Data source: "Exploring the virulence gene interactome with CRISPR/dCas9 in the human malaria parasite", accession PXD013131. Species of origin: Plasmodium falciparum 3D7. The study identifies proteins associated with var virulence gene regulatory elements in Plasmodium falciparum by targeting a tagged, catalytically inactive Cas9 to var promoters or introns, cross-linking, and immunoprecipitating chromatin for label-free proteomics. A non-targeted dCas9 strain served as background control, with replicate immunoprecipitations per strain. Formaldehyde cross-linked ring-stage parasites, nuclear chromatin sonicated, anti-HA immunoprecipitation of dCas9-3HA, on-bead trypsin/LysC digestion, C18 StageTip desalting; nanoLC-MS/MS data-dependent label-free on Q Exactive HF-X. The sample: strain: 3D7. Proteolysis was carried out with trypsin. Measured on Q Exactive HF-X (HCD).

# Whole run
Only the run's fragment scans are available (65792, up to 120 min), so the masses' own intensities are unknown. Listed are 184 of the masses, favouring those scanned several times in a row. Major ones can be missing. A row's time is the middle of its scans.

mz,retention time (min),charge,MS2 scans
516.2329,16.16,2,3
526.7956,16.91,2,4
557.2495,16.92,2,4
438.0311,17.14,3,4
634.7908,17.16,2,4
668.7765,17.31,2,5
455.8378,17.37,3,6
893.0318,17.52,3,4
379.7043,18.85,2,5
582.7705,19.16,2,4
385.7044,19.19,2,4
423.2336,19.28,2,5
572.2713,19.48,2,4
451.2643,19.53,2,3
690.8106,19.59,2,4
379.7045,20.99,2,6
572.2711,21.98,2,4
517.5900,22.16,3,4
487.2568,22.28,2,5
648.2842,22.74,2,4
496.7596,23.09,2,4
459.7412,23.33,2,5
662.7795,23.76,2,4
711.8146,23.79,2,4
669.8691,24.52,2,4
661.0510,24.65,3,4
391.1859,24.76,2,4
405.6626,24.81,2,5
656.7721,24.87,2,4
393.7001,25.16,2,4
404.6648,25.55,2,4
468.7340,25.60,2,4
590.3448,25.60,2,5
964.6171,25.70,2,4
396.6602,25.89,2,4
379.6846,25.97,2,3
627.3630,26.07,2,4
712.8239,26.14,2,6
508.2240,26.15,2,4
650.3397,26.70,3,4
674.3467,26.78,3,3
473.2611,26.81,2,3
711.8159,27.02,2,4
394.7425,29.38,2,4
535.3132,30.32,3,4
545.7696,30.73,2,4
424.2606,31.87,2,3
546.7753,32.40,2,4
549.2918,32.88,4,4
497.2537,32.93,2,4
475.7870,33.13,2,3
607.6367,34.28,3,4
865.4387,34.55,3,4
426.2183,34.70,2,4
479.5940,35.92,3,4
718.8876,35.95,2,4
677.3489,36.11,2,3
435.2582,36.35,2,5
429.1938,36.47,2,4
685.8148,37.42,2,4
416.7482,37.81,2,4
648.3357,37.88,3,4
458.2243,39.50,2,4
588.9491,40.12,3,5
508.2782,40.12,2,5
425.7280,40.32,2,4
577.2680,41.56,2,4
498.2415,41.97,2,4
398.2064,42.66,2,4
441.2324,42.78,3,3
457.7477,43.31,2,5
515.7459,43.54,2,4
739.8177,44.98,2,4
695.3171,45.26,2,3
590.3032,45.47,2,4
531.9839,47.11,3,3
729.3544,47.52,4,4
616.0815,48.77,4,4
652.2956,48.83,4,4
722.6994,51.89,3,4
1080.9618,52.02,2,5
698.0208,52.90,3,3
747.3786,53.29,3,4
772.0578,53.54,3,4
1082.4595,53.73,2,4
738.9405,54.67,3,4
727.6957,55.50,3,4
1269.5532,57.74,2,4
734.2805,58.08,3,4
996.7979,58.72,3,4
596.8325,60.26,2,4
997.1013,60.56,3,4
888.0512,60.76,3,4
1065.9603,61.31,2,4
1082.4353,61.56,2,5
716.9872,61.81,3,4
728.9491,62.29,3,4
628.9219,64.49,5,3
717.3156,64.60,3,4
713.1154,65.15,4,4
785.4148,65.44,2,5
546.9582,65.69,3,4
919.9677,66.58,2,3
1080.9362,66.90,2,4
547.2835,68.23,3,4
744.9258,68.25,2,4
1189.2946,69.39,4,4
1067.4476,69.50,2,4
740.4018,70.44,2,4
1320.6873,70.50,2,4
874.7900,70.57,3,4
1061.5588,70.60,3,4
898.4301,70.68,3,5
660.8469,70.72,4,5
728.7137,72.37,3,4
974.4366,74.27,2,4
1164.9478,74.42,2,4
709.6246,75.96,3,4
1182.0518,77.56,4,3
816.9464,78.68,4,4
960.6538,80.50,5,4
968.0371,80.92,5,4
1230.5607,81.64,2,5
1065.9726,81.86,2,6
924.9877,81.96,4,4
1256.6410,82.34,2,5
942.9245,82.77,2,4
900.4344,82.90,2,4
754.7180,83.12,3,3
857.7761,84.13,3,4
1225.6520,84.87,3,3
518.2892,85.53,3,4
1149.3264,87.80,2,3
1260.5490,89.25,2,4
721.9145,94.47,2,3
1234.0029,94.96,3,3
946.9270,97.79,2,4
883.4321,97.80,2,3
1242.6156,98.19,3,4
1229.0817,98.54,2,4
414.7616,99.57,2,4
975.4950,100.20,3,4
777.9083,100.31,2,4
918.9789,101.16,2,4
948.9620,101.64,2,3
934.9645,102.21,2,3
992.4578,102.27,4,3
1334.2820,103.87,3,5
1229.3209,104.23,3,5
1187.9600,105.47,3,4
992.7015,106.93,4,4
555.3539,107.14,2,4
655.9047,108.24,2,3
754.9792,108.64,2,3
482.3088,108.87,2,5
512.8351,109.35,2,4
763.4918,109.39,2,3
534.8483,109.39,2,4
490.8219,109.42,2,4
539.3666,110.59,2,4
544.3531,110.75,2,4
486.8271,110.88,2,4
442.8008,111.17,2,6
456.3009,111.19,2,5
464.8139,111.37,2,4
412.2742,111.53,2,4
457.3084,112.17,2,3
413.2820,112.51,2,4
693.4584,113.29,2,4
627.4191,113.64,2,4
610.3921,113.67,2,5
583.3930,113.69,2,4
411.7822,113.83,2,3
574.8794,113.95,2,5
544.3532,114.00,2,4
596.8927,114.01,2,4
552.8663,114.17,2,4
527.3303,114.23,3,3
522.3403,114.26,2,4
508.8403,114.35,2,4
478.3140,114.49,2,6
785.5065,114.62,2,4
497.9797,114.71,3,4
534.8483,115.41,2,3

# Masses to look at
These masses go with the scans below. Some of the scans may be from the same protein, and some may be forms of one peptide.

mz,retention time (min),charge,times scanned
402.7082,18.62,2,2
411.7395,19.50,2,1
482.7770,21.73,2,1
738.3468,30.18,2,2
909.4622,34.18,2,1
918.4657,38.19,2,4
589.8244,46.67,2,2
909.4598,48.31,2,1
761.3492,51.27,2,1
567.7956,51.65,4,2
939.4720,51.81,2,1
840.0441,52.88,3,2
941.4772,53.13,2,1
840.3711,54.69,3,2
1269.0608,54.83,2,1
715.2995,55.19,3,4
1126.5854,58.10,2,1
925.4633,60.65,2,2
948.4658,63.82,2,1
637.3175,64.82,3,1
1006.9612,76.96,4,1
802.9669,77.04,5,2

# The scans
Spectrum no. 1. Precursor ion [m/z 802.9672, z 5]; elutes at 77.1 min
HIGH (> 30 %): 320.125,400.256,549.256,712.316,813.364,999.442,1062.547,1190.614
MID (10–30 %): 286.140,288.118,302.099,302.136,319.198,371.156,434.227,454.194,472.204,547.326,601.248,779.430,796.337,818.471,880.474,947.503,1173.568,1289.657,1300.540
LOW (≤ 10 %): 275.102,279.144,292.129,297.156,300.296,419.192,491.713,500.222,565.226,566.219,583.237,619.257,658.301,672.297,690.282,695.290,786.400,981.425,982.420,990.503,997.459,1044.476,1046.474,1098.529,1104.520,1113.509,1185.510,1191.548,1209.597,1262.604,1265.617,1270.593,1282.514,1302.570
First choice: GETTTEAVDAATAEKVFKQYANDNGVDGEWTYDDATK
Reliability: strong, 90%
Protein: Immunoglobulin G-binding protein G (spg, P06654, Streptococcus sp.), a common contaminant
Peak annotations: 286.140 = internal AVD; 288.118 = b(3); 292.129 = internal QY; 302.099 = internal DGE; 302.136 = internal TEA; 319.198 = y(3); 371.156 = b(4)-H2O; 434.227 = y(4); 472.204 = b(5)-H2O; 491.713 = y(8)-NH3^2; 500.222 = y(8)^2; 549.256 = y(5); 601.248 = b(6)-H2O; 619.257 = b(6); 690.282 = b(7); 695.290 = y(6)-NH3; 712.316 = y(6); 796.337 = y(7)-NH3; 813.364 = y(7); 981.425 = y(8)-H2O; 982.420 = y(8)-NH3; 999.442 = y(8); 1046.474 = b(11); 1185.510 = y(10); 1282.514 = y(11)-H2O; 1300.540 = y(11)

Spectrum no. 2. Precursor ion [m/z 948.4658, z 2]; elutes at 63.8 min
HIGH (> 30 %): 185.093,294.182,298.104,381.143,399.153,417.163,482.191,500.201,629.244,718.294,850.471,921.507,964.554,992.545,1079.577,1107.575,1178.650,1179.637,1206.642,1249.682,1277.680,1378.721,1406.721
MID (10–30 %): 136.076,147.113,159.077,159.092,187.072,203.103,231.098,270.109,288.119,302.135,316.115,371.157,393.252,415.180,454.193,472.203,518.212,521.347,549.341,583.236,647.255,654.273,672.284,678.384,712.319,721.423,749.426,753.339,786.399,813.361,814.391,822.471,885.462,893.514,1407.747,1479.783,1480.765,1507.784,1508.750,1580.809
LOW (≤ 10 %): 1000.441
First choice: [Formyl]-GETTTEAVDAATAEKVFK
Reliability: moderate, 65%
Close rivals: GET[Formyl]TTEAVDAATAEKVFK (very weak, 20%); something else (very weak, 15%)
Protein: Immunoglobulin G-binding protein G (spg, P06654, Streptococcus sp.), a common contaminant
Peak annotations for the first candidate: 147.113 = y(1); 185.093 = internal TT-H2O; 187.072 = a(2); 203.103 = internal TT; 231.098 = internal ET; 288.119 = a(3); 294.182 = y(2); 298.104 = b(3)-H2O; 302.135 = internal TEA; 316.115 = b(3); 393.252 = y(3); 399.153 = b(4)-H2O; 417.163 = b(4); 500.201 = b(5)-H2O; 518.212 = b(5); 521.347 = y(4); 629.244 = b(6)-H2O; 647.255 = b(6); 718.294 = b(7); 721.423 = y(6); 822.471 = y(7); 893.514 = y(8); 964.554 = y(9); 1079.577 = y(10); 1178.650 = y(11); 1249.682 = y(12); 1378.721 = y(13); 1479.783 = y(14); 1580.809 = y(15)

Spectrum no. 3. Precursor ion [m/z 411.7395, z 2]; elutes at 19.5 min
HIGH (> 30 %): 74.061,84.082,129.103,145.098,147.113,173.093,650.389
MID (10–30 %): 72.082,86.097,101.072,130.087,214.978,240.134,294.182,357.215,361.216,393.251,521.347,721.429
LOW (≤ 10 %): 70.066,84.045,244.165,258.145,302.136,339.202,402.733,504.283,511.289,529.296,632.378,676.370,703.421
First choice: TAEKVFK
Reliability: very strong, 99%
Protein: Immunoglobulin G-binding protein G (spg, P06654, Streptococcus sp.), a common contaminant
Peak annotations: 72.082 = immonium V; 74.061 = a(1); 84.045 = immonium E-H2O; 84.082 = immonium K-NH3; 129.103 = y(1)-H2O; 130.087 = y(1)-NH3; 145.098 = a(2); 147.113 = y(1); 173.093 = b(2); 240.134 = internal EK-H2O; 258.145 = internal EK; 294.182 = y(2); 302.136 = b(3); 339.202 = internal EKV-H2O; 357.215 = internal EKV; 361.216 = y(6)^2; 393.251 = y(3); 402.733 = precursor-H2O^2; 504.283 = internal EKVF; 511.289 = b(5)-H2O; 521.347 = y(4); 529.296 = b(5); 632.378 = y(5)-H2O; 650.389 = y(5); 676.370 = b(6); 703.421 = y(6)-H2O; 721.429 = y(6)

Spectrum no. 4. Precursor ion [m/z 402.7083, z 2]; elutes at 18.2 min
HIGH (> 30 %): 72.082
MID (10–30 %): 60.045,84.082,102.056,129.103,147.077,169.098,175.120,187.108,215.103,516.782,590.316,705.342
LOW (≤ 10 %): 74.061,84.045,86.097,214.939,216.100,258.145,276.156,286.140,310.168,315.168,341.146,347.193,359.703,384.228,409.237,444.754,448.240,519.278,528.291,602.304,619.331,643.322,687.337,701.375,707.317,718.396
First choice: VDAATAEK
Reliability: very strong, 99%
Protein: Immunoglobulin G-binding protein G (spg, P06654, Streptococcus sp.), a common contaminant
Peak annotations: 72.082 = immonium V; 74.061 = immonium T; 84.045 = immonium E-H2O; 84.082 = immonium K-NH3; 102.056 = immonium E; 129.103 = y(1)-H2O; 187.108 = a(2); 215.103 = b(2); 258.145 = a(3); 276.156 = y(2); 286.140 = b(3); 315.168 = internal AATA; 347.193 = y(3); 448.240 = y(4); 519.278 = y(5); 590.316 = y(6); 687.337 = y(7)-H2O; 705.342 = y(7)

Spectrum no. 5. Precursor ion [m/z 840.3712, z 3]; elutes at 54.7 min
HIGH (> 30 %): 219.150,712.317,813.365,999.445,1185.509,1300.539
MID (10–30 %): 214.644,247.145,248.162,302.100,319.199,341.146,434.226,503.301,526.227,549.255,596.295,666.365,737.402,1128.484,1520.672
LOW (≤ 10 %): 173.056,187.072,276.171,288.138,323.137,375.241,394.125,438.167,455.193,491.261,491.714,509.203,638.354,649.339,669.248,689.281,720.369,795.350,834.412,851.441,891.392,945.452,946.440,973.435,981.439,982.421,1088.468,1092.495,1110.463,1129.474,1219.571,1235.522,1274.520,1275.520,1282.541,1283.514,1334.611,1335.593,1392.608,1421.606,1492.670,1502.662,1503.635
Against scan 1, the neutral mass is about 1491.71 Da lighter. Shared peaks include that scan's y(3), y(4), y(5), y(6), y(7), y(8), y(10) and y(11).
First choice: VFKQYANDN[Ammonia-loss]GVDGEWTYDDATK
Reliability: weak, 60%
Close rivals: VFKQYAN[Ammonia-loss]DNGVDGEWTYDDATK (very weak, 10%); something else (very weak, 30%)
Protein: Immunoglobulin G-binding protein G (spg, P06654, Streptococcus sp.), a common contaminant, if the peptide is right
Peak annotations for the first candidate: 173.056 = internal DG; 187.072 = internal GE; 219.150 = a(2); 247.145 = b(2); 248.162 = y(2); 276.171 = internal FK; 288.138 = internal WT; 302.100 = internal DGE; 319.199 = y(3); 375.241 = b(3); 394.125 = internal YDD; 434.226 = y(4); 491.261 = internal KQYA; 491.714 = y(8)-NH3^2; 503.301 = b(4); 549.255 = y(5); 649.339 = b(5)-NH3; 666.365 = b(5); 712.317 = y(6); 720.369 = b(6)-NH3; 737.402 = b(6); 795.350 = y(7)-H2O; 813.365 = y(7); 834.412 = b(7)-NH3; 851.441 = b(7); 981.439 = y(8)-H2O; 982.421 = y(8)-NH3; 999.445 = y(8); 1128.484 = y(9); 1185.509 = y(10); 1219.571 = b(11); 1283.514 = y(11)-NH3; 1300.539 = y(11); 1334.611 = b(12); 1492.670 = a(14); 1502.662 = b(14)-H2O; 1503.635 = b(14)-NH3; 1520.672 = b(14)

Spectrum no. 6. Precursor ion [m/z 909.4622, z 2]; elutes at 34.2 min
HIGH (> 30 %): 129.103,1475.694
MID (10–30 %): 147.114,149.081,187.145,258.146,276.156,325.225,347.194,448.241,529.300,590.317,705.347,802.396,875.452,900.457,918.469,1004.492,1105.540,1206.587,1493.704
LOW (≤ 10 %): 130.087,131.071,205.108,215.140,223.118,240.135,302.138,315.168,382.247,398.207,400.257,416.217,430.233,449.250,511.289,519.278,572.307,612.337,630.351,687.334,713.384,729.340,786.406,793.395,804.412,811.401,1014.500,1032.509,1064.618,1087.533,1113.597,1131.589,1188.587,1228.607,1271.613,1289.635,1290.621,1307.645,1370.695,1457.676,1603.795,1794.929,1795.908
First choice: TLKGETT[Dehydrated]TEAVDAATAEK
Reliability: weak, 45%
Close rivals: TLKGET[Dehydrated]TTEAVDAATAEK (very weak, 30%); TLKGETTT[Dehydrated]EAVDAATAEK (very weak, 10%)
Protein: Immunoglobulin G-binding protein G (spg, P06654, Streptococcus sp.), a common contaminant
Peak annotations for the first candidate: 129.103 = y(1)-H2O; 130.087 = y(1)-NH3; 147.114 = y(1); 187.145 = a(2); 215.140 = b(2); 258.146 = y(2)-H2O; 276.156 = y(2); 302.138 = internal TEA; 315.168 = internal KGE; 325.225 = b(3)-H2O; 347.194 = y(3); 382.247 = b(4)-H2O; 400.257 = b(4); 416.217 = internal KGET; 430.233 = y(4)-H2O; 448.241 = y(4); 511.289 = b(5)-H2O; 519.278 = y(5); 529.300 = b(5); 572.307 = y(6)-H2O; 590.317 = y(6); 612.337 = b(6)-H2O; 630.351 = b(6); 687.334 = y(7)-H2O; 705.347 = y(7); 713.384 = b(7); 729.340 = y(15)-H2O^2; 786.406 = y(8)-H2O; 793.395 = y(16)-H2O^2; 802.396 = y(16)^2; 804.412 = y(8); 875.452 = y(9); 900.457 = precursor-H2O^2; 1004.492 = y(10); 1087.533 = y(11)-H2O; 1105.540 = y(11); 1113.597 = b(11); 1188.587 = y(12); 1228.607 = b(12); 1271.613 = y(13)-H2O; 1289.635 = y(13); 1370.695 = b(14); 1457.676 = y(15)-H2O; 1475.694 = y(15); 1603.795 = y(16)

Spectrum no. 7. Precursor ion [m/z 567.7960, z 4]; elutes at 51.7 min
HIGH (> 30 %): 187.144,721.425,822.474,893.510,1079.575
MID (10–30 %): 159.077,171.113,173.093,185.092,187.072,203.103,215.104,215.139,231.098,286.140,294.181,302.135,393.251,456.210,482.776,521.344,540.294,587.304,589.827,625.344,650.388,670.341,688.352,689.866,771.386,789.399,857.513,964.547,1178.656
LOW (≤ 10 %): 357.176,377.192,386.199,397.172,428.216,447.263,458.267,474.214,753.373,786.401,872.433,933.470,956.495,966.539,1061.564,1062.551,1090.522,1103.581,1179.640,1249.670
Relative to scan 3, this peptide measures about 1445.69 Da heavier. Recurring here: scan 3's y(2), y(3), y(4), y(5) and y(6).
First choice: TLK[Carboxymethyl]GETTTEAVDAATAEKVFK
Reliability: moderate, 70%
Close rivals: something else (very weak, 30%)
Protein: Immunoglobulin G-binding protein G (spg, P06654, Streptococcus sp.), a common contaminant, if the peptide is right
Peak annotations: 159.077 = internal GE-CO; 171.113 = internal AV; 173.093 = internal AT; 185.092 = internal TT-H2O; 187.072 = internal GE; 187.144 = a(2); 203.103 = internal TT; 215.104 = internal VD; 215.139 = b(2); 231.098 = internal ET; 286.140 = internal AVD; 294.181 = y(2); 302.135 = internal TEA; 357.176 = internal AVDA; 386.199 = b(7)-H2O^2; 393.251 = y(3); 447.263 = y(8)^2; 458.267 = b(4); 482.776 = y(9)^2; 521.344 = y(4); 540.294 = y(10)^2; 587.304 = b(5); 589.827 = y(11)^2; 625.344 = y(12)^2; 650.388 = y(5); 670.341 = b(6)-H2O; 688.352 = b(6); 689.866 = y(13)^2; 721.425 = y(6); 771.386 = b(7)-H2O; 789.399 = b(7); 822.474 = y(7); 872.433 = b(8)-H2O; 893.510 = y(8); 964.547 = y(9); 1061.564 = y(10)-H2O; 1062.551 = y(10)-NH3; 1079.575 = y(10); 1090.522 = b(10); 1249.670 = y(12)

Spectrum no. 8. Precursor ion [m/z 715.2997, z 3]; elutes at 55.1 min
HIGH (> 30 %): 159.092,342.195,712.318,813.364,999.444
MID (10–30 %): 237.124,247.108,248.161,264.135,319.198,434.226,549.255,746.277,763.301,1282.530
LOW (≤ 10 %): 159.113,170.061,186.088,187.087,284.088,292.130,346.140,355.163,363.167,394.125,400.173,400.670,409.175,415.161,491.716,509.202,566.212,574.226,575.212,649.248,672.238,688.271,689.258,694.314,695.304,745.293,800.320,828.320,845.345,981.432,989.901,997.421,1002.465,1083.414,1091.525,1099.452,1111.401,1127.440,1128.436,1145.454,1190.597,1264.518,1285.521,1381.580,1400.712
Against scan 1, this peptide measures about 1866.92 Da lighter. Shared peaks include that scan's y(3), y(4), y(5), y(6), y(7) and y(8).
First choice: QYANDNGVD[Dehydrated]GEWTYDDATK
Reliability: weak, 55%
Close rivals: QYANDNGVDGE[Dehydrated]WTYDDATK (very weak, 30%)
Protein: Immunoglobulin G-binding protein G (spg, P06654, Streptococcus sp.), a common contaminant
Peak annotations for the first candidate: 159.092 = immonium W; 186.088 = internal AN; 248.161 = y(2); 264.135 = a(2); 284.088 = internal D[Dehydrated]GE; 292.130 = b(2); 319.198 = y(3); 346.140 = b(3)-NH3; 363.167 = b(3); 394.125 = internal YDD; 415.161 = internal ANDN; 434.226 = y(4); 491.716 = y(8)-NH3^2; 549.255 = y(5); 574.226 = b(5)-H2O; 575.212 = b(5)-NH3; 688.271 = b(6)-H2O; 689.258 = b(6)-NH3; 712.318 = y(6); 745.293 = b(7)-H2O; 746.277 = b(7)-NH3; 763.301 = b(7); 813.364 = y(7); 845.345 = b(8)-NH3; 981.432 = y(8)-H2O; 999.444 = y(8); 1127.440 = b(11)-H2O; 1128.436 = b(11)-NH3; 1145.454 = b(11); 1264.518 = y(11)-H2O; 1282.530 = y(11)

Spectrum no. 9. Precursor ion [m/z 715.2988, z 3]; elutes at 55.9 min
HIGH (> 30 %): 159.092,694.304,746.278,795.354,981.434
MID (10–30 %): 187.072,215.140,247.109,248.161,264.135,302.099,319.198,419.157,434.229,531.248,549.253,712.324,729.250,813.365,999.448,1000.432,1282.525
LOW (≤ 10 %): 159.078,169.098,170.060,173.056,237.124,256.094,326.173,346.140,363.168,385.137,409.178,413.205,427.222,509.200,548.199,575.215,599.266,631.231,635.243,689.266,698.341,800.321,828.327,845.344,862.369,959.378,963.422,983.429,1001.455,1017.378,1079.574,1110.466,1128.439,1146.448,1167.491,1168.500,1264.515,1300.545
First choice: not identified

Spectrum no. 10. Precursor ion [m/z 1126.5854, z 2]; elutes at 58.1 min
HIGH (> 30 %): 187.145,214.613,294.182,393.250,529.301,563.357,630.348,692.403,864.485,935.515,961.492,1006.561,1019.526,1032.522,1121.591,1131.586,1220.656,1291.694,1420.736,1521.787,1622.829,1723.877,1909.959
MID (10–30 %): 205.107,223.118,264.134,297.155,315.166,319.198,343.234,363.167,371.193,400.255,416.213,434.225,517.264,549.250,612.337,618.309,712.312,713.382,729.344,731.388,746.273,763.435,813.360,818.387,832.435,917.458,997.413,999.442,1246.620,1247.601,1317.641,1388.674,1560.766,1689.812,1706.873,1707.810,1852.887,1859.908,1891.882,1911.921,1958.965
Relative to scan 3, this peptide measures about 1429.69 Da heavier. Recurring here: that scan's y(2) and y(3). Moved by the same mass: that scan's b(5) to 1958.965 (b(19) here).
First choice: TLKGETTTEAVDAATAEK[Acetyl]VFK
Reliability: strong, 90%
Protein: Immunoglobulin G-binding protein G (spg, P06654, Streptococcus sp.), a common contaminant
Peak annotations: 187.145 = a(2); 294.182 = y(2); 297.155 = internal KGE-H2O; 315.166 = internal KGE; 343.234 = b(3); 371.193 = internal AEK[Acetyl]; 393.250 = y(3); 400.255 = b(4); 416.213 = internal KGET; 529.301 = b(5); 563.357 = y(4); 612.337 = b(6)-H2O; 630.348 = b(6); 692.403 = y(5); 713.382 = b(7)-H2O; 731.388 = b(7); 763.435 = y(6); 832.435 = b(8); 864.485 = y(7); 935.515 = y(8); 961.492 = b(9); 1006.561 = y(9); 1019.526 = y(19)^2; 1032.522 = b(10); 1121.591 = y(10); 1131.586 = b(11); 1220.656 = y(11); 1246.620 = b(12); 1291.694 = y(12); 1317.641 = b(13); 1388.674 = b(14); 1420.736 = y(13); 1521.787 = y(14); 1560.766 = b(16); 1622.829 = y(15); 1689.812 = b(17); 1706.873 = y(16)-NH3; 1723.877 = y(16); 1852.887 = y(17); 1859.908 = b(18); 1909.959 = y(18); 1958.965 = b(19)

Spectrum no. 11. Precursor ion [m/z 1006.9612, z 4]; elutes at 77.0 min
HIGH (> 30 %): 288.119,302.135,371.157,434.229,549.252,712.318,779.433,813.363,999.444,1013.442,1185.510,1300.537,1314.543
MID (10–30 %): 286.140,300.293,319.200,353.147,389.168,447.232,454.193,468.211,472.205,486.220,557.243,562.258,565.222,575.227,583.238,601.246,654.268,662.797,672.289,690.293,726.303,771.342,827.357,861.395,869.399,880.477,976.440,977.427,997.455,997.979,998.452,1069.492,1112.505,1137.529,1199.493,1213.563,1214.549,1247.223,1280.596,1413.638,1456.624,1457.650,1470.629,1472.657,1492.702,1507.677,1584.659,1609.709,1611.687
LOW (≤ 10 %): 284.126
First choice: unknown

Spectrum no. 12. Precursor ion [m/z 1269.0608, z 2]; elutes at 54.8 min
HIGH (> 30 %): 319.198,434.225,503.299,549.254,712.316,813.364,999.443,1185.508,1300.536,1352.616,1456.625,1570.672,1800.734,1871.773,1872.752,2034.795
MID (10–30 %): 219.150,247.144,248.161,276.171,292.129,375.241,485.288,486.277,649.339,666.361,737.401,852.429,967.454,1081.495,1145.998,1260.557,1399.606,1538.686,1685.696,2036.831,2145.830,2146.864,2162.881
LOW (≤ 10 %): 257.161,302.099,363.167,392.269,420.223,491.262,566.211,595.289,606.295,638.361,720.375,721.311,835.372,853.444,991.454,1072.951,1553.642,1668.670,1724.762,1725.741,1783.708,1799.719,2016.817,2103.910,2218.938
Relative to scan 1, this peptide measures about 1473.69 Da lighter. Shared peaks include that scan's y(3), y(4), y(5), y(6), y(7), y(8), y(10) and y(11).
First choice: VFKQYAN[Deamidated]DNGVDGEWTYDDATK
Reliability: very strong, 99%
Protein: Immunoglobulin G-binding protein G (spg, P06654, Streptococcus sp.), a common contaminant
Peak annotations: 219.150 = a(2); 247.144 = b(2); 248.161 = y(2); 257.161 = internal KQ; 276.171 = internal FK; 292.129 = internal QY; 302.099 = internal AN[Deamidated]D; 319.198 = y(3); 363.167 = internal QYA; 375.241 = b(3); 420.223 = internal KQY; 434.225 = y(4); 485.288 = b(4)-H2O; 486.277 = b(4)-NH3; 491.262 = internal KQYA; 503.299 = b(4); 549.254 = y(5); 649.339 = b(5)-NH3; 666.361 = b(5); 712.316 = y(6); 720.375 = b(6)-NH3; 737.401 = b(6); 813.364 = y(7); 852.429 = b(7); 967.454 = b(8); 999.443 = y(8); 1081.495 = b(9); 1145.998 = y(20)^2; 1185.508 = y(10); 1260.557 = precursor-NH3^2; 1300.536 = y(11); 1352.616 = b(12); 1399.606 = y(12); 1456.625 = y(13); 1538.686 = b(14); 1553.642 = y(14)-NH3; 1570.672 = y(14); 1668.670 = y(15)-NH3; 1685.696 = y(15); 1724.762 = b(15); 1783.708 = y(16)-NH3; 1800.734 = y(16); 1871.773 = y(17); 2016.817 = y(18)-H2O; 2103.910 = b(18); 2162.881 = y(19); 2218.938 = b(19)

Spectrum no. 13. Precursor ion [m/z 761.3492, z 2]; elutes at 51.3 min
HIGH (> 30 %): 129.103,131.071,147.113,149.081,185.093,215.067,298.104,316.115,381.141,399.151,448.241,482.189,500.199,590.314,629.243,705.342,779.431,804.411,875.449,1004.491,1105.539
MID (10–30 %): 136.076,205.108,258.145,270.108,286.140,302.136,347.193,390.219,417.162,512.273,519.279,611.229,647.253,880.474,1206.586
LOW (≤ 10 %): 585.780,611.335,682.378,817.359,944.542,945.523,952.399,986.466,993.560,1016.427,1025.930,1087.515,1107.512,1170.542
Compared with scan 4, this peptide measures about 717.28 Da heavier. Shared peaks include that scan's y(3), y(4), y(5), y(6) and y(7).
First choice: [Formyl]-GETTTEAVDAATAEK
Reliability: strong, 90%
Protein: Immunoglobulin G-binding protein G (spg, P06654, Streptococcus sp.), a common contaminant
Peak annotations: 129.103 = y(1)-H2O; 147.113 = y(1); 215.067 = b(2); 258.145 = y(2)-H2O; 286.140 = internal AVD; 298.104 = b(3)-H2O; 302.136 = internal TEA; 316.115 = b(3); 347.193 = y(3); 399.151 = b(4)-H2O; 417.162 = b(4); 448.241 = y(4); 500.199 = b(5)-H2O; 519.279 = y(5); 590.314 = y(6); 629.243 = b(6)-H2O; 647.253 = b(6); 705.342 = y(7); 804.411 = y(8); 817.359 = b(8); 875.449 = y(9); 1004.491 = y(10); 1105.539 = y(11); 1206.586 = y(12)

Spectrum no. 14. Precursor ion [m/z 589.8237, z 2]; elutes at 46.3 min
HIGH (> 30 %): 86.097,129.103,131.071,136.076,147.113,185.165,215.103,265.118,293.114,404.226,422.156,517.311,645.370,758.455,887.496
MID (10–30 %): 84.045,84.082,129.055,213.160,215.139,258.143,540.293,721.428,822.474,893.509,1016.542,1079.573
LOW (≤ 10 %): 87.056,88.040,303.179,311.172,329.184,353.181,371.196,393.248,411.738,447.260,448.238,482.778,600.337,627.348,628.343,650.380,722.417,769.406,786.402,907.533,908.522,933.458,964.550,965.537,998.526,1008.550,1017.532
Relative to scan 3, this peptide measures about 356.17 Da heavier. Recurring here: scan 3's y(1), y(3) and y(6).
First choice: VDAATAEKVFK
Reliability: very strong, 99%
Protein: Immunoglobulin G-binding protein G (spg, P06654, Streptococcus sp.), a common contaminant
Peak annotations: 84.045 = immonium E-H2O; 84.082 = immonium K-NH3; 88.040 = immonium D; 129.103 = y(1)-H2O; 147.113 = y(1); 215.103 = b(2); 258.143 = a(3); 311.172 = internal AEK-H2O; 329.184 = internal AEK; 393.248 = y(3); 411.738 = y(7)^2; 447.260 = y(8)^2; 482.778 = y(9)^2; 540.293 = y(10)^2; 721.428 = y(6); 786.402 = b(8); 822.474 = y(7); 893.509 = y(8); 964.550 = y(9); 1079.573 = y(10)

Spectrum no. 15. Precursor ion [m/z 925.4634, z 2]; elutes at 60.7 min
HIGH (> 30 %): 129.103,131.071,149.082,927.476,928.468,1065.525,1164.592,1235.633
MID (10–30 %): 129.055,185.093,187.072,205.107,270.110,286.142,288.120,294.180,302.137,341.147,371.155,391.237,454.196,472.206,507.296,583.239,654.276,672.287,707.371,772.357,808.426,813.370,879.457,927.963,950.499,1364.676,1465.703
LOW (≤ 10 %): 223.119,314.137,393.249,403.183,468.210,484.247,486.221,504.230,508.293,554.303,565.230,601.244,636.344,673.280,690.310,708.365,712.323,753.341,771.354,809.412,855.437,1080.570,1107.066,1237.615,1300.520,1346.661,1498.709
First choice: GETTT[Dehydrated]EAVDAATAEKVFK
Reliability: weak, 55%
Close rivals: GETT[Dehydrated]TEAVDAATAEKVFK (very weak, 25%); GETTTE[Dehydrated]AVDAATAEKVFK (very weak, 10%)
Protein: Immunoglobulin G-binding protein G (spg, P06654, Streptococcus sp.), a common contaminant
Peak annotations for the first candidate: 129.103 = y(1)-H2O; 187.072 = b(2); 270.110 = b(3)-H2O; 288.120 = b(3); 294.180 = y(2); 371.155 = b(4)-H2O; 393.249 = y(3); 454.196 = b(5)-H2O; 472.206 = b(5); 583.239 = b(6)-H2O; 601.244 = b(6); 654.276 = b(7)-H2O; 672.287 = b(7); 753.341 = b(8)-H2O; 771.354 = b(8)

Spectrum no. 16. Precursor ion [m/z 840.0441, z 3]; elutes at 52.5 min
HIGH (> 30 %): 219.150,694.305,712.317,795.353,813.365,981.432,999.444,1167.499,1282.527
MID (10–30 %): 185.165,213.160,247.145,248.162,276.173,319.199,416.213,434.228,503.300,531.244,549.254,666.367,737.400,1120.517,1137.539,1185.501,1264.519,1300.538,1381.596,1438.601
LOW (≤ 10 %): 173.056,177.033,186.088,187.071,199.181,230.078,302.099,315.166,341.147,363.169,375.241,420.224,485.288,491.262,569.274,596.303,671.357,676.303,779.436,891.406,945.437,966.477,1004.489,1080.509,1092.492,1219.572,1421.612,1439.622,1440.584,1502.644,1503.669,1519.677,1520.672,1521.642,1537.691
First choice: none found

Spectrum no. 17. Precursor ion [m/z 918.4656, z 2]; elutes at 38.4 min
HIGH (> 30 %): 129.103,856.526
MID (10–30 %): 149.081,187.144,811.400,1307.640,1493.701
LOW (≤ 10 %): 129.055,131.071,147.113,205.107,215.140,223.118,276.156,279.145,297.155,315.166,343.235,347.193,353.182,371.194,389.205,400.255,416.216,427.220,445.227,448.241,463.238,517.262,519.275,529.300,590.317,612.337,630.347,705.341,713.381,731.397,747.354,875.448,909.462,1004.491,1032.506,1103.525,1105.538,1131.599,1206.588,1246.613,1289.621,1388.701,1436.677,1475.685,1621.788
Against scan 4, the neutral mass is about 1031.51 Da heavier. Shared peaks include that scan's y(2), y(3), y(4), y(5), y(6) and y(7). Shifted by that mass: scan 4's b(2) to 1246.613 (b(12) here).
First choice: TLKGETTTEAVDAATAEK
Reliability: very strong, 99%
Protein: Immunoglobulin G-binding protein G (spg, P06654, Streptococcus sp.), a common contaminant
Peak annotations: 129.103 = y(1)-H2O; 147.113 = y(1); 187.144 = a(2); 215.140 = b(2); 276.156 = y(2); 297.155 = internal KGE-H2O; 315.166 = internal KGE; 343.235 = b(3); 347.193 = y(3); 400.255 = b(4); 416.216 = internal KGET; 448.241 = y(4); 519.275 = y(5); 529.300 = b(5); 590.317 = y(6); 612.337 = b(6)-H2O; 630.347 = b(6); 705.341 = y(7); 713.381 = b(7)-H2O; 731.397 = b(7); 747.354 = y(15)^2; 811.400 = y(16)^2; 875.448 = y(9); 909.462 = precursor-H2O^2; 1004.491 = y(10); 1105.538 = y(11); 1131.599 = b(11); 1206.588 = y(12); 1246.613 = b(12); 1289.621 = y(13)-H2O; 1307.640 = y(13); 1388.701 = b(14); 1436.677 = y(14); 1475.685 = y(15)-H2O; 1493.701 = y(15); 1621.788 = y(16)

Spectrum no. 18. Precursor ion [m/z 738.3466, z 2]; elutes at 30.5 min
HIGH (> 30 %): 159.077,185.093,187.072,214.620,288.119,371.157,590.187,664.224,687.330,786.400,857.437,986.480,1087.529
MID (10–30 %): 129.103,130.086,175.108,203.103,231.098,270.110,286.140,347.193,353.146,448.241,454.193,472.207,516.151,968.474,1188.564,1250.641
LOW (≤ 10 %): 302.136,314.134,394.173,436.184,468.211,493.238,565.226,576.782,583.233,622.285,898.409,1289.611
First choice: GETTTEAVD[Dehydrated]AATAEK
Reliability: strong, 85%
Close rivals: something else (very weak, 15%)
Protein: Immunoglobulin G-binding protein G (spg, P06654, Streptococcus sp.), a common contaminant
Peak annotations: 129.103 = y(1)-H2O; 130.086 = y(1)-NH3; 159.077 = a(2); 175.108 = internal TT-CO; 185.093 = internal TT-H2O; 187.072 = b(2); 203.103 = internal TT; 231.098 = internal ET; 270.110 = b(3)-H2O; 288.119 = b(3); 302.136 = internal TEA; 347.193 = y(3); 371.157 = b(4)-H2O; 448.241 = y(4); 472.207 = b(5)-H2O; 687.330 = y(7); 786.400 = y(8); 857.437 = y(9); 968.474 = y(10)-H2O; 986.480 = y(10); 1087.529 = y(11); 1188.564 = y(12); 1289.611 = y(13)

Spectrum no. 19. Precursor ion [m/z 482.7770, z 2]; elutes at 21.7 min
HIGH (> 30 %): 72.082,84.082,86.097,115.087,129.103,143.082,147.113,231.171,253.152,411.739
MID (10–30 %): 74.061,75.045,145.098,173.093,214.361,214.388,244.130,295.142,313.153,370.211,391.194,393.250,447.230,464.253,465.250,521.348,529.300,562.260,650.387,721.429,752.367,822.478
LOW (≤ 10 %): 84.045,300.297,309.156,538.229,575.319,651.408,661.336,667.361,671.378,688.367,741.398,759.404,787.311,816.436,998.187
Against scan 3, this peptide measures about 142.07 Da heavier. The peaks in common include scan 3's y(1), y(3), y(4), y(5) and y(6). Shifted by that mass: scan 3's b(5) to 671.378 (b(7) here).
First choice: AATAEKVFK
Reliability: very strong, 99%
Protein: Immunoglobulin G-binding protein G (spg, P06654, Streptococcus sp.), a common contaminant
Peak annotations: 72.082 = immonium V; 74.061 = immonium T; 84.045 = immonium E-H2O; 84.082 = immonium K-NH3; 115.087 = a(2); 129.103 = y(1)-H2O; 143.082 = b(2); 145.098 = internal AT-CO; 147.113 = y(1); 173.093 = internal AT; 244.130 = b(3); 393.250 = y(3); 411.739 = y(7)^2; 521.348 = y(4); 650.387 = y(5); 671.378 = b(7); 721.429 = y(6); 822.478 = y(7)

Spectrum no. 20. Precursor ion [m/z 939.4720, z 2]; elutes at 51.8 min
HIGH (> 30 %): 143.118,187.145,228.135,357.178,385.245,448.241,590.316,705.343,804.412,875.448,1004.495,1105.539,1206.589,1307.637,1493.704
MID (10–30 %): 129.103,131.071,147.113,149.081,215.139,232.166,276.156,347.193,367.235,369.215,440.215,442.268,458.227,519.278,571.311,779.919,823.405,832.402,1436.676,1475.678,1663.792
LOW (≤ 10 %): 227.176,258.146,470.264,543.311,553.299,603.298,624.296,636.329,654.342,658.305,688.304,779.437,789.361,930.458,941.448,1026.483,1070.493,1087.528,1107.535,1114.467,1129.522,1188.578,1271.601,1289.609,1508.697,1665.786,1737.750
Compared with scan 17, the neutral mass is about 42.01 Da heavier. The peaks in common include scan 17's y(7), y(9), y(10), y(11), y(12), y(13), y(14) and y(15). Shifted by that mass, divided by the ion's charge: scan 17's b(3) to 385.245, b(4) to 442.268, b(5) to 571.311, y(16) to 1663.792, y(16)^2 to 832.402.
First choice: TLK[Acetyl]GETTTEAVDAATAEK
Reliability: strong, 90%
Protein: Immunoglobulin G-binding protein G (spg, P06654, Streptococcus sp.), a common contaminant
Peak annotations: 129.103 = y(1)-H2O; 143.118 = immonium K(ac); 147.113 = y(1); 187.145 = a(2); 215.139 = b(2); 228.135 = internal K[Acetyl]G; 258.146 = y(2)-H2O; 276.156 = y(2); 347.193 = y(3); 357.178 = internal K[Acetyl]GE; 367.235 = b(3)-H2O; 385.245 = b(3); 442.268 = b(4); 448.241 = y(4); 458.227 = internal K[Acetyl]GET; 470.264 = internal LK[Acetyl]GE; 519.278 = y(5); 543.311 = a(5); 553.299 = b(5)-H2O; 571.311 = b(5); 590.316 = y(6); 654.342 = b(6)-H2O; 705.343 = y(7); 804.412 = y(8); 823.405 = y(16)-H2O^2; 832.402 = y(16)^2; 875.448 = y(9); 930.458 = precursor-H2O^2; 1004.495 = y(10); 1087.528 = y(11)-H2O; 1105.539 = y(11); 1188.578 = y(12)-H2O; 1206.589 = y(12); 1271.601 = b(12)-NH3; 1307.637 = y(13); 1436.676 = y(14); 1475.678 = y(15)-H2O; 1493.704 = y(15); 1663.792 = y(16)

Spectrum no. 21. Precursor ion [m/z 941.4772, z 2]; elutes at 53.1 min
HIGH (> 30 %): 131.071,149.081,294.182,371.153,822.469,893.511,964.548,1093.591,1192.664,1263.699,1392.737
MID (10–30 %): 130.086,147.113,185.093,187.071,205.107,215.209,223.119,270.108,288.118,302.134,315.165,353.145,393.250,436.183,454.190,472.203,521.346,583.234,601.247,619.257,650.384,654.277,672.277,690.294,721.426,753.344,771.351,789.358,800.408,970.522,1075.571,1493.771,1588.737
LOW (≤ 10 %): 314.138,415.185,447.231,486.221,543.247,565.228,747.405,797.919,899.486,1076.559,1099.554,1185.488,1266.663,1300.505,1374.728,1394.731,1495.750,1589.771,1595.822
First choice: no reliable match

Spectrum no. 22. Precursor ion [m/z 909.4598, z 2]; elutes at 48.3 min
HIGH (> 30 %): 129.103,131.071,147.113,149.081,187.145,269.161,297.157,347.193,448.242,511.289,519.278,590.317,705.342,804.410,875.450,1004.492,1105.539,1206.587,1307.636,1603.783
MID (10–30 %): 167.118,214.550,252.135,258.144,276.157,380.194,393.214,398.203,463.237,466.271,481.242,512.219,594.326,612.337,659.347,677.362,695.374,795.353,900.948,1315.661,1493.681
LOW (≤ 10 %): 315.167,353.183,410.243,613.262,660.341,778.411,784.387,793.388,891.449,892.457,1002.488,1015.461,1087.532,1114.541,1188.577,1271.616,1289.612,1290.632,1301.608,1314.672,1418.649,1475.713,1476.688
First choice: TLKGE[Dehydrated]TTTEAVDAATAEK
Reliability: very weak, 20%
Close rivals: T[Dehydrated]LKGETTTEAVDAATAEK (very weak, 5%); something else (moderate, 75%)
Protein: Immunoglobulin G-binding protein G (spg, P06654, Streptococcus sp.), a common contaminant, if the peptide is right
Peak annotations for the first candidate: 129.103 = y(1)-H2O; 147.113 = y(1); 187.145 = a(2); 258.144 = y(2)-H2O; 276.157 = y(2); 297.157 = internal KGE[Dehydrated]; 315.167 = internal AATA; 347.193 = y(3); 398.203 = internal KGE[Dehydrated]T; 410.243 = internal LKGE[Dehydrated]; 448.242 = y(4); 463.237 = b(9)-H2O^2; 511.289 = b(5); 519.278 = y(5); 590.317 = y(6); 594.326 = b(6)-H2O; 612.337 = b(6); 695.374 = b(7)-H2O; 705.342 = y(7); 793.388 = y(16)-H2O^2; 804.410 = y(8); 875.450 = y(9); 900.948 = precursor-NH3^2; 1004.492 = y(10); 1087.532 = y(11)-H2O; 1105.539 = y(11); 1188.577 = y(12)-H2O; 1206.587 = y(12); 1307.636 = y(13); 1603.783 = y(16)

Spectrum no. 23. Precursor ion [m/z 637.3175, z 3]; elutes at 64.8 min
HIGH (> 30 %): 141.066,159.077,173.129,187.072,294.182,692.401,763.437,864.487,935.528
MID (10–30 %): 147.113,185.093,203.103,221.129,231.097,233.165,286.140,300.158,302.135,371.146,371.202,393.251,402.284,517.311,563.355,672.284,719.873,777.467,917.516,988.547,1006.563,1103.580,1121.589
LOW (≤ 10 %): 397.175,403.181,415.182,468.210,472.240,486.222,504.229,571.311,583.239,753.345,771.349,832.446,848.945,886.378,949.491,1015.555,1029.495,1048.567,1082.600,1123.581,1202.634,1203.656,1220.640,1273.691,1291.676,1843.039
Compared with scan 10, the neutral mass is about 342.23 Da lighter. Shared peaks include scan 10's y(3), y(4), y(5), y(6), y(7), y(8), y(9) and y(10). Moved by the same mass: scan 10's b(5) to 187.072 (b(2) here).
First choice: GETTTEAVDAATAEK[Acetyl]VFK
Reliability: strong, 90%
Protein: Immunoglobulin G-binding protein G (spg, P06654, Streptococcus sp.), a common contaminant
Peak annotations: 147.113 = y(1); 159.077 = a(2); 185.093 = internal TT-H2O; 187.072 = b(2); 203.103 = internal TT; 231.097 = internal ET; 286.140 = internal AVD; 294.182 = y(2); 300.158 = internal EK[Acetyl]; 302.135 = internal TEA; 393.251 = y(3); 403.181 = internal TTEA; 415.182 = internal EAVD; 472.240 = internal TAEK[Acetyl]; 563.355 = y(4); 672.284 = b(7)-H2O; 692.401 = y(5); 763.437 = y(6); 771.349 = b(8)-H2O; 864.487 = y(7); 886.378 = b(9)-H2O; 917.516 = y(8)-H2O; 935.528 = y(8); 988.547 = y(9)-H2O; 1006.563 = y(9); 1103.580 = y(10)-H2O; 1121.589 = y(10); 1273.691 = y(12)-H2O

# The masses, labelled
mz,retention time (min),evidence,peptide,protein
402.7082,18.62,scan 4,VDAATAEK,"spg of Streptococcus sp., a contaminant"
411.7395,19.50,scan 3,TAEKVFK,"spg of Streptococcus sp., a contaminant"
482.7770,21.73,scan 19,AATAEKVFK,"spg of Streptococcus sp., a contaminant"
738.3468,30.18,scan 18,GETTTEAVD[Dehydrated]AATAEK,"spg of Streptococcus sp., a contaminant"
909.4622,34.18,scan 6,TLKGETT[Dehydrated]TEAVDAATAEK (site uncertain),"spg of Streptococcus sp., a contaminant"
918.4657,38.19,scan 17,TLKGETTTEAVDAATAEK,"spg of Streptococcus sp., a contaminant"
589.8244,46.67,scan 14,VDAATAEKVFK,"spg of Streptococcus sp., a contaminant"
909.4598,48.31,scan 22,TLKGE[Dehydrated]TTTEAVDAATAEK (only a guess),"spg of Streptococcus sp., a contaminant, if the peptide is right"
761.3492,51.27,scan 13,[Formyl]-GETTTEAVDAATAEK,"spg of Streptococcus sp., a contaminant"
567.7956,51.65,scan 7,TLK[Carboxymethyl]GETTTEAVDAATAEKVFK (uncertain),"spg of Streptococcus sp., a contaminant, if the peptide is right"
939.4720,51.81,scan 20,TLK[Acetyl]GETTTEAVDAATAEK,"spg of Streptococcus sp., a contaminant"
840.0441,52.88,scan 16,no label,-
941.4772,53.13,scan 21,no label,-
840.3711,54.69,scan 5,VFKQYANDN[Ammonia-loss]GVDGEWTYDDATK (uncertain),"spg of Streptococcus sp., a contaminant, if the peptide is right"
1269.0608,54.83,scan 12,VFKQYAN[Deamidated]DNGVDGEWTYDDATK,"spg of Streptococcus sp., a contaminant"
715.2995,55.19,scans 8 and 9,QYANDNGVD[Dehydrated]GEWTYDDATK (site uncertain),"spg of Streptococcus sp., a contaminant"
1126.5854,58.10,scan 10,TLKGETTTEAVDAATAEK[Acetyl]VFK,"spg of Streptococcus sp., a contaminant"
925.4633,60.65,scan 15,GETTT[Dehydrated]EAVDAATAEKVFK (site uncertain),"spg of Streptococcus sp., a contaminant"
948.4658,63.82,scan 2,[Formyl]-GETTTEAVDAATAEKVFK (site uncertain),"spg of Streptococcus sp., a contaminant"
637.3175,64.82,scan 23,GETTTEAVDAATAEK[Acetyl]VFK,"spg of Streptococcus sp., a contaminant"
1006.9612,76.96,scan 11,no label,-
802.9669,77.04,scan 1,GETTTEAVDAATAEKVFKQYANDNGVDGEWTYDDATK,"spg of Streptococcus sp., a contaminant"

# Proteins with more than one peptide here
- Scans 1, 2, 3, 4, 6, 8, 10, 12, 13, 14, 15, 17, 18, 19, 20 and 23: 11 peptides of Immunoglobulin G-binding protein G (spg, P06654, Streptococcus sp.), a common contaminant. These scans cover residues 237-276 of its 448 residues. Scans 5, 7 and 22 may belong here too.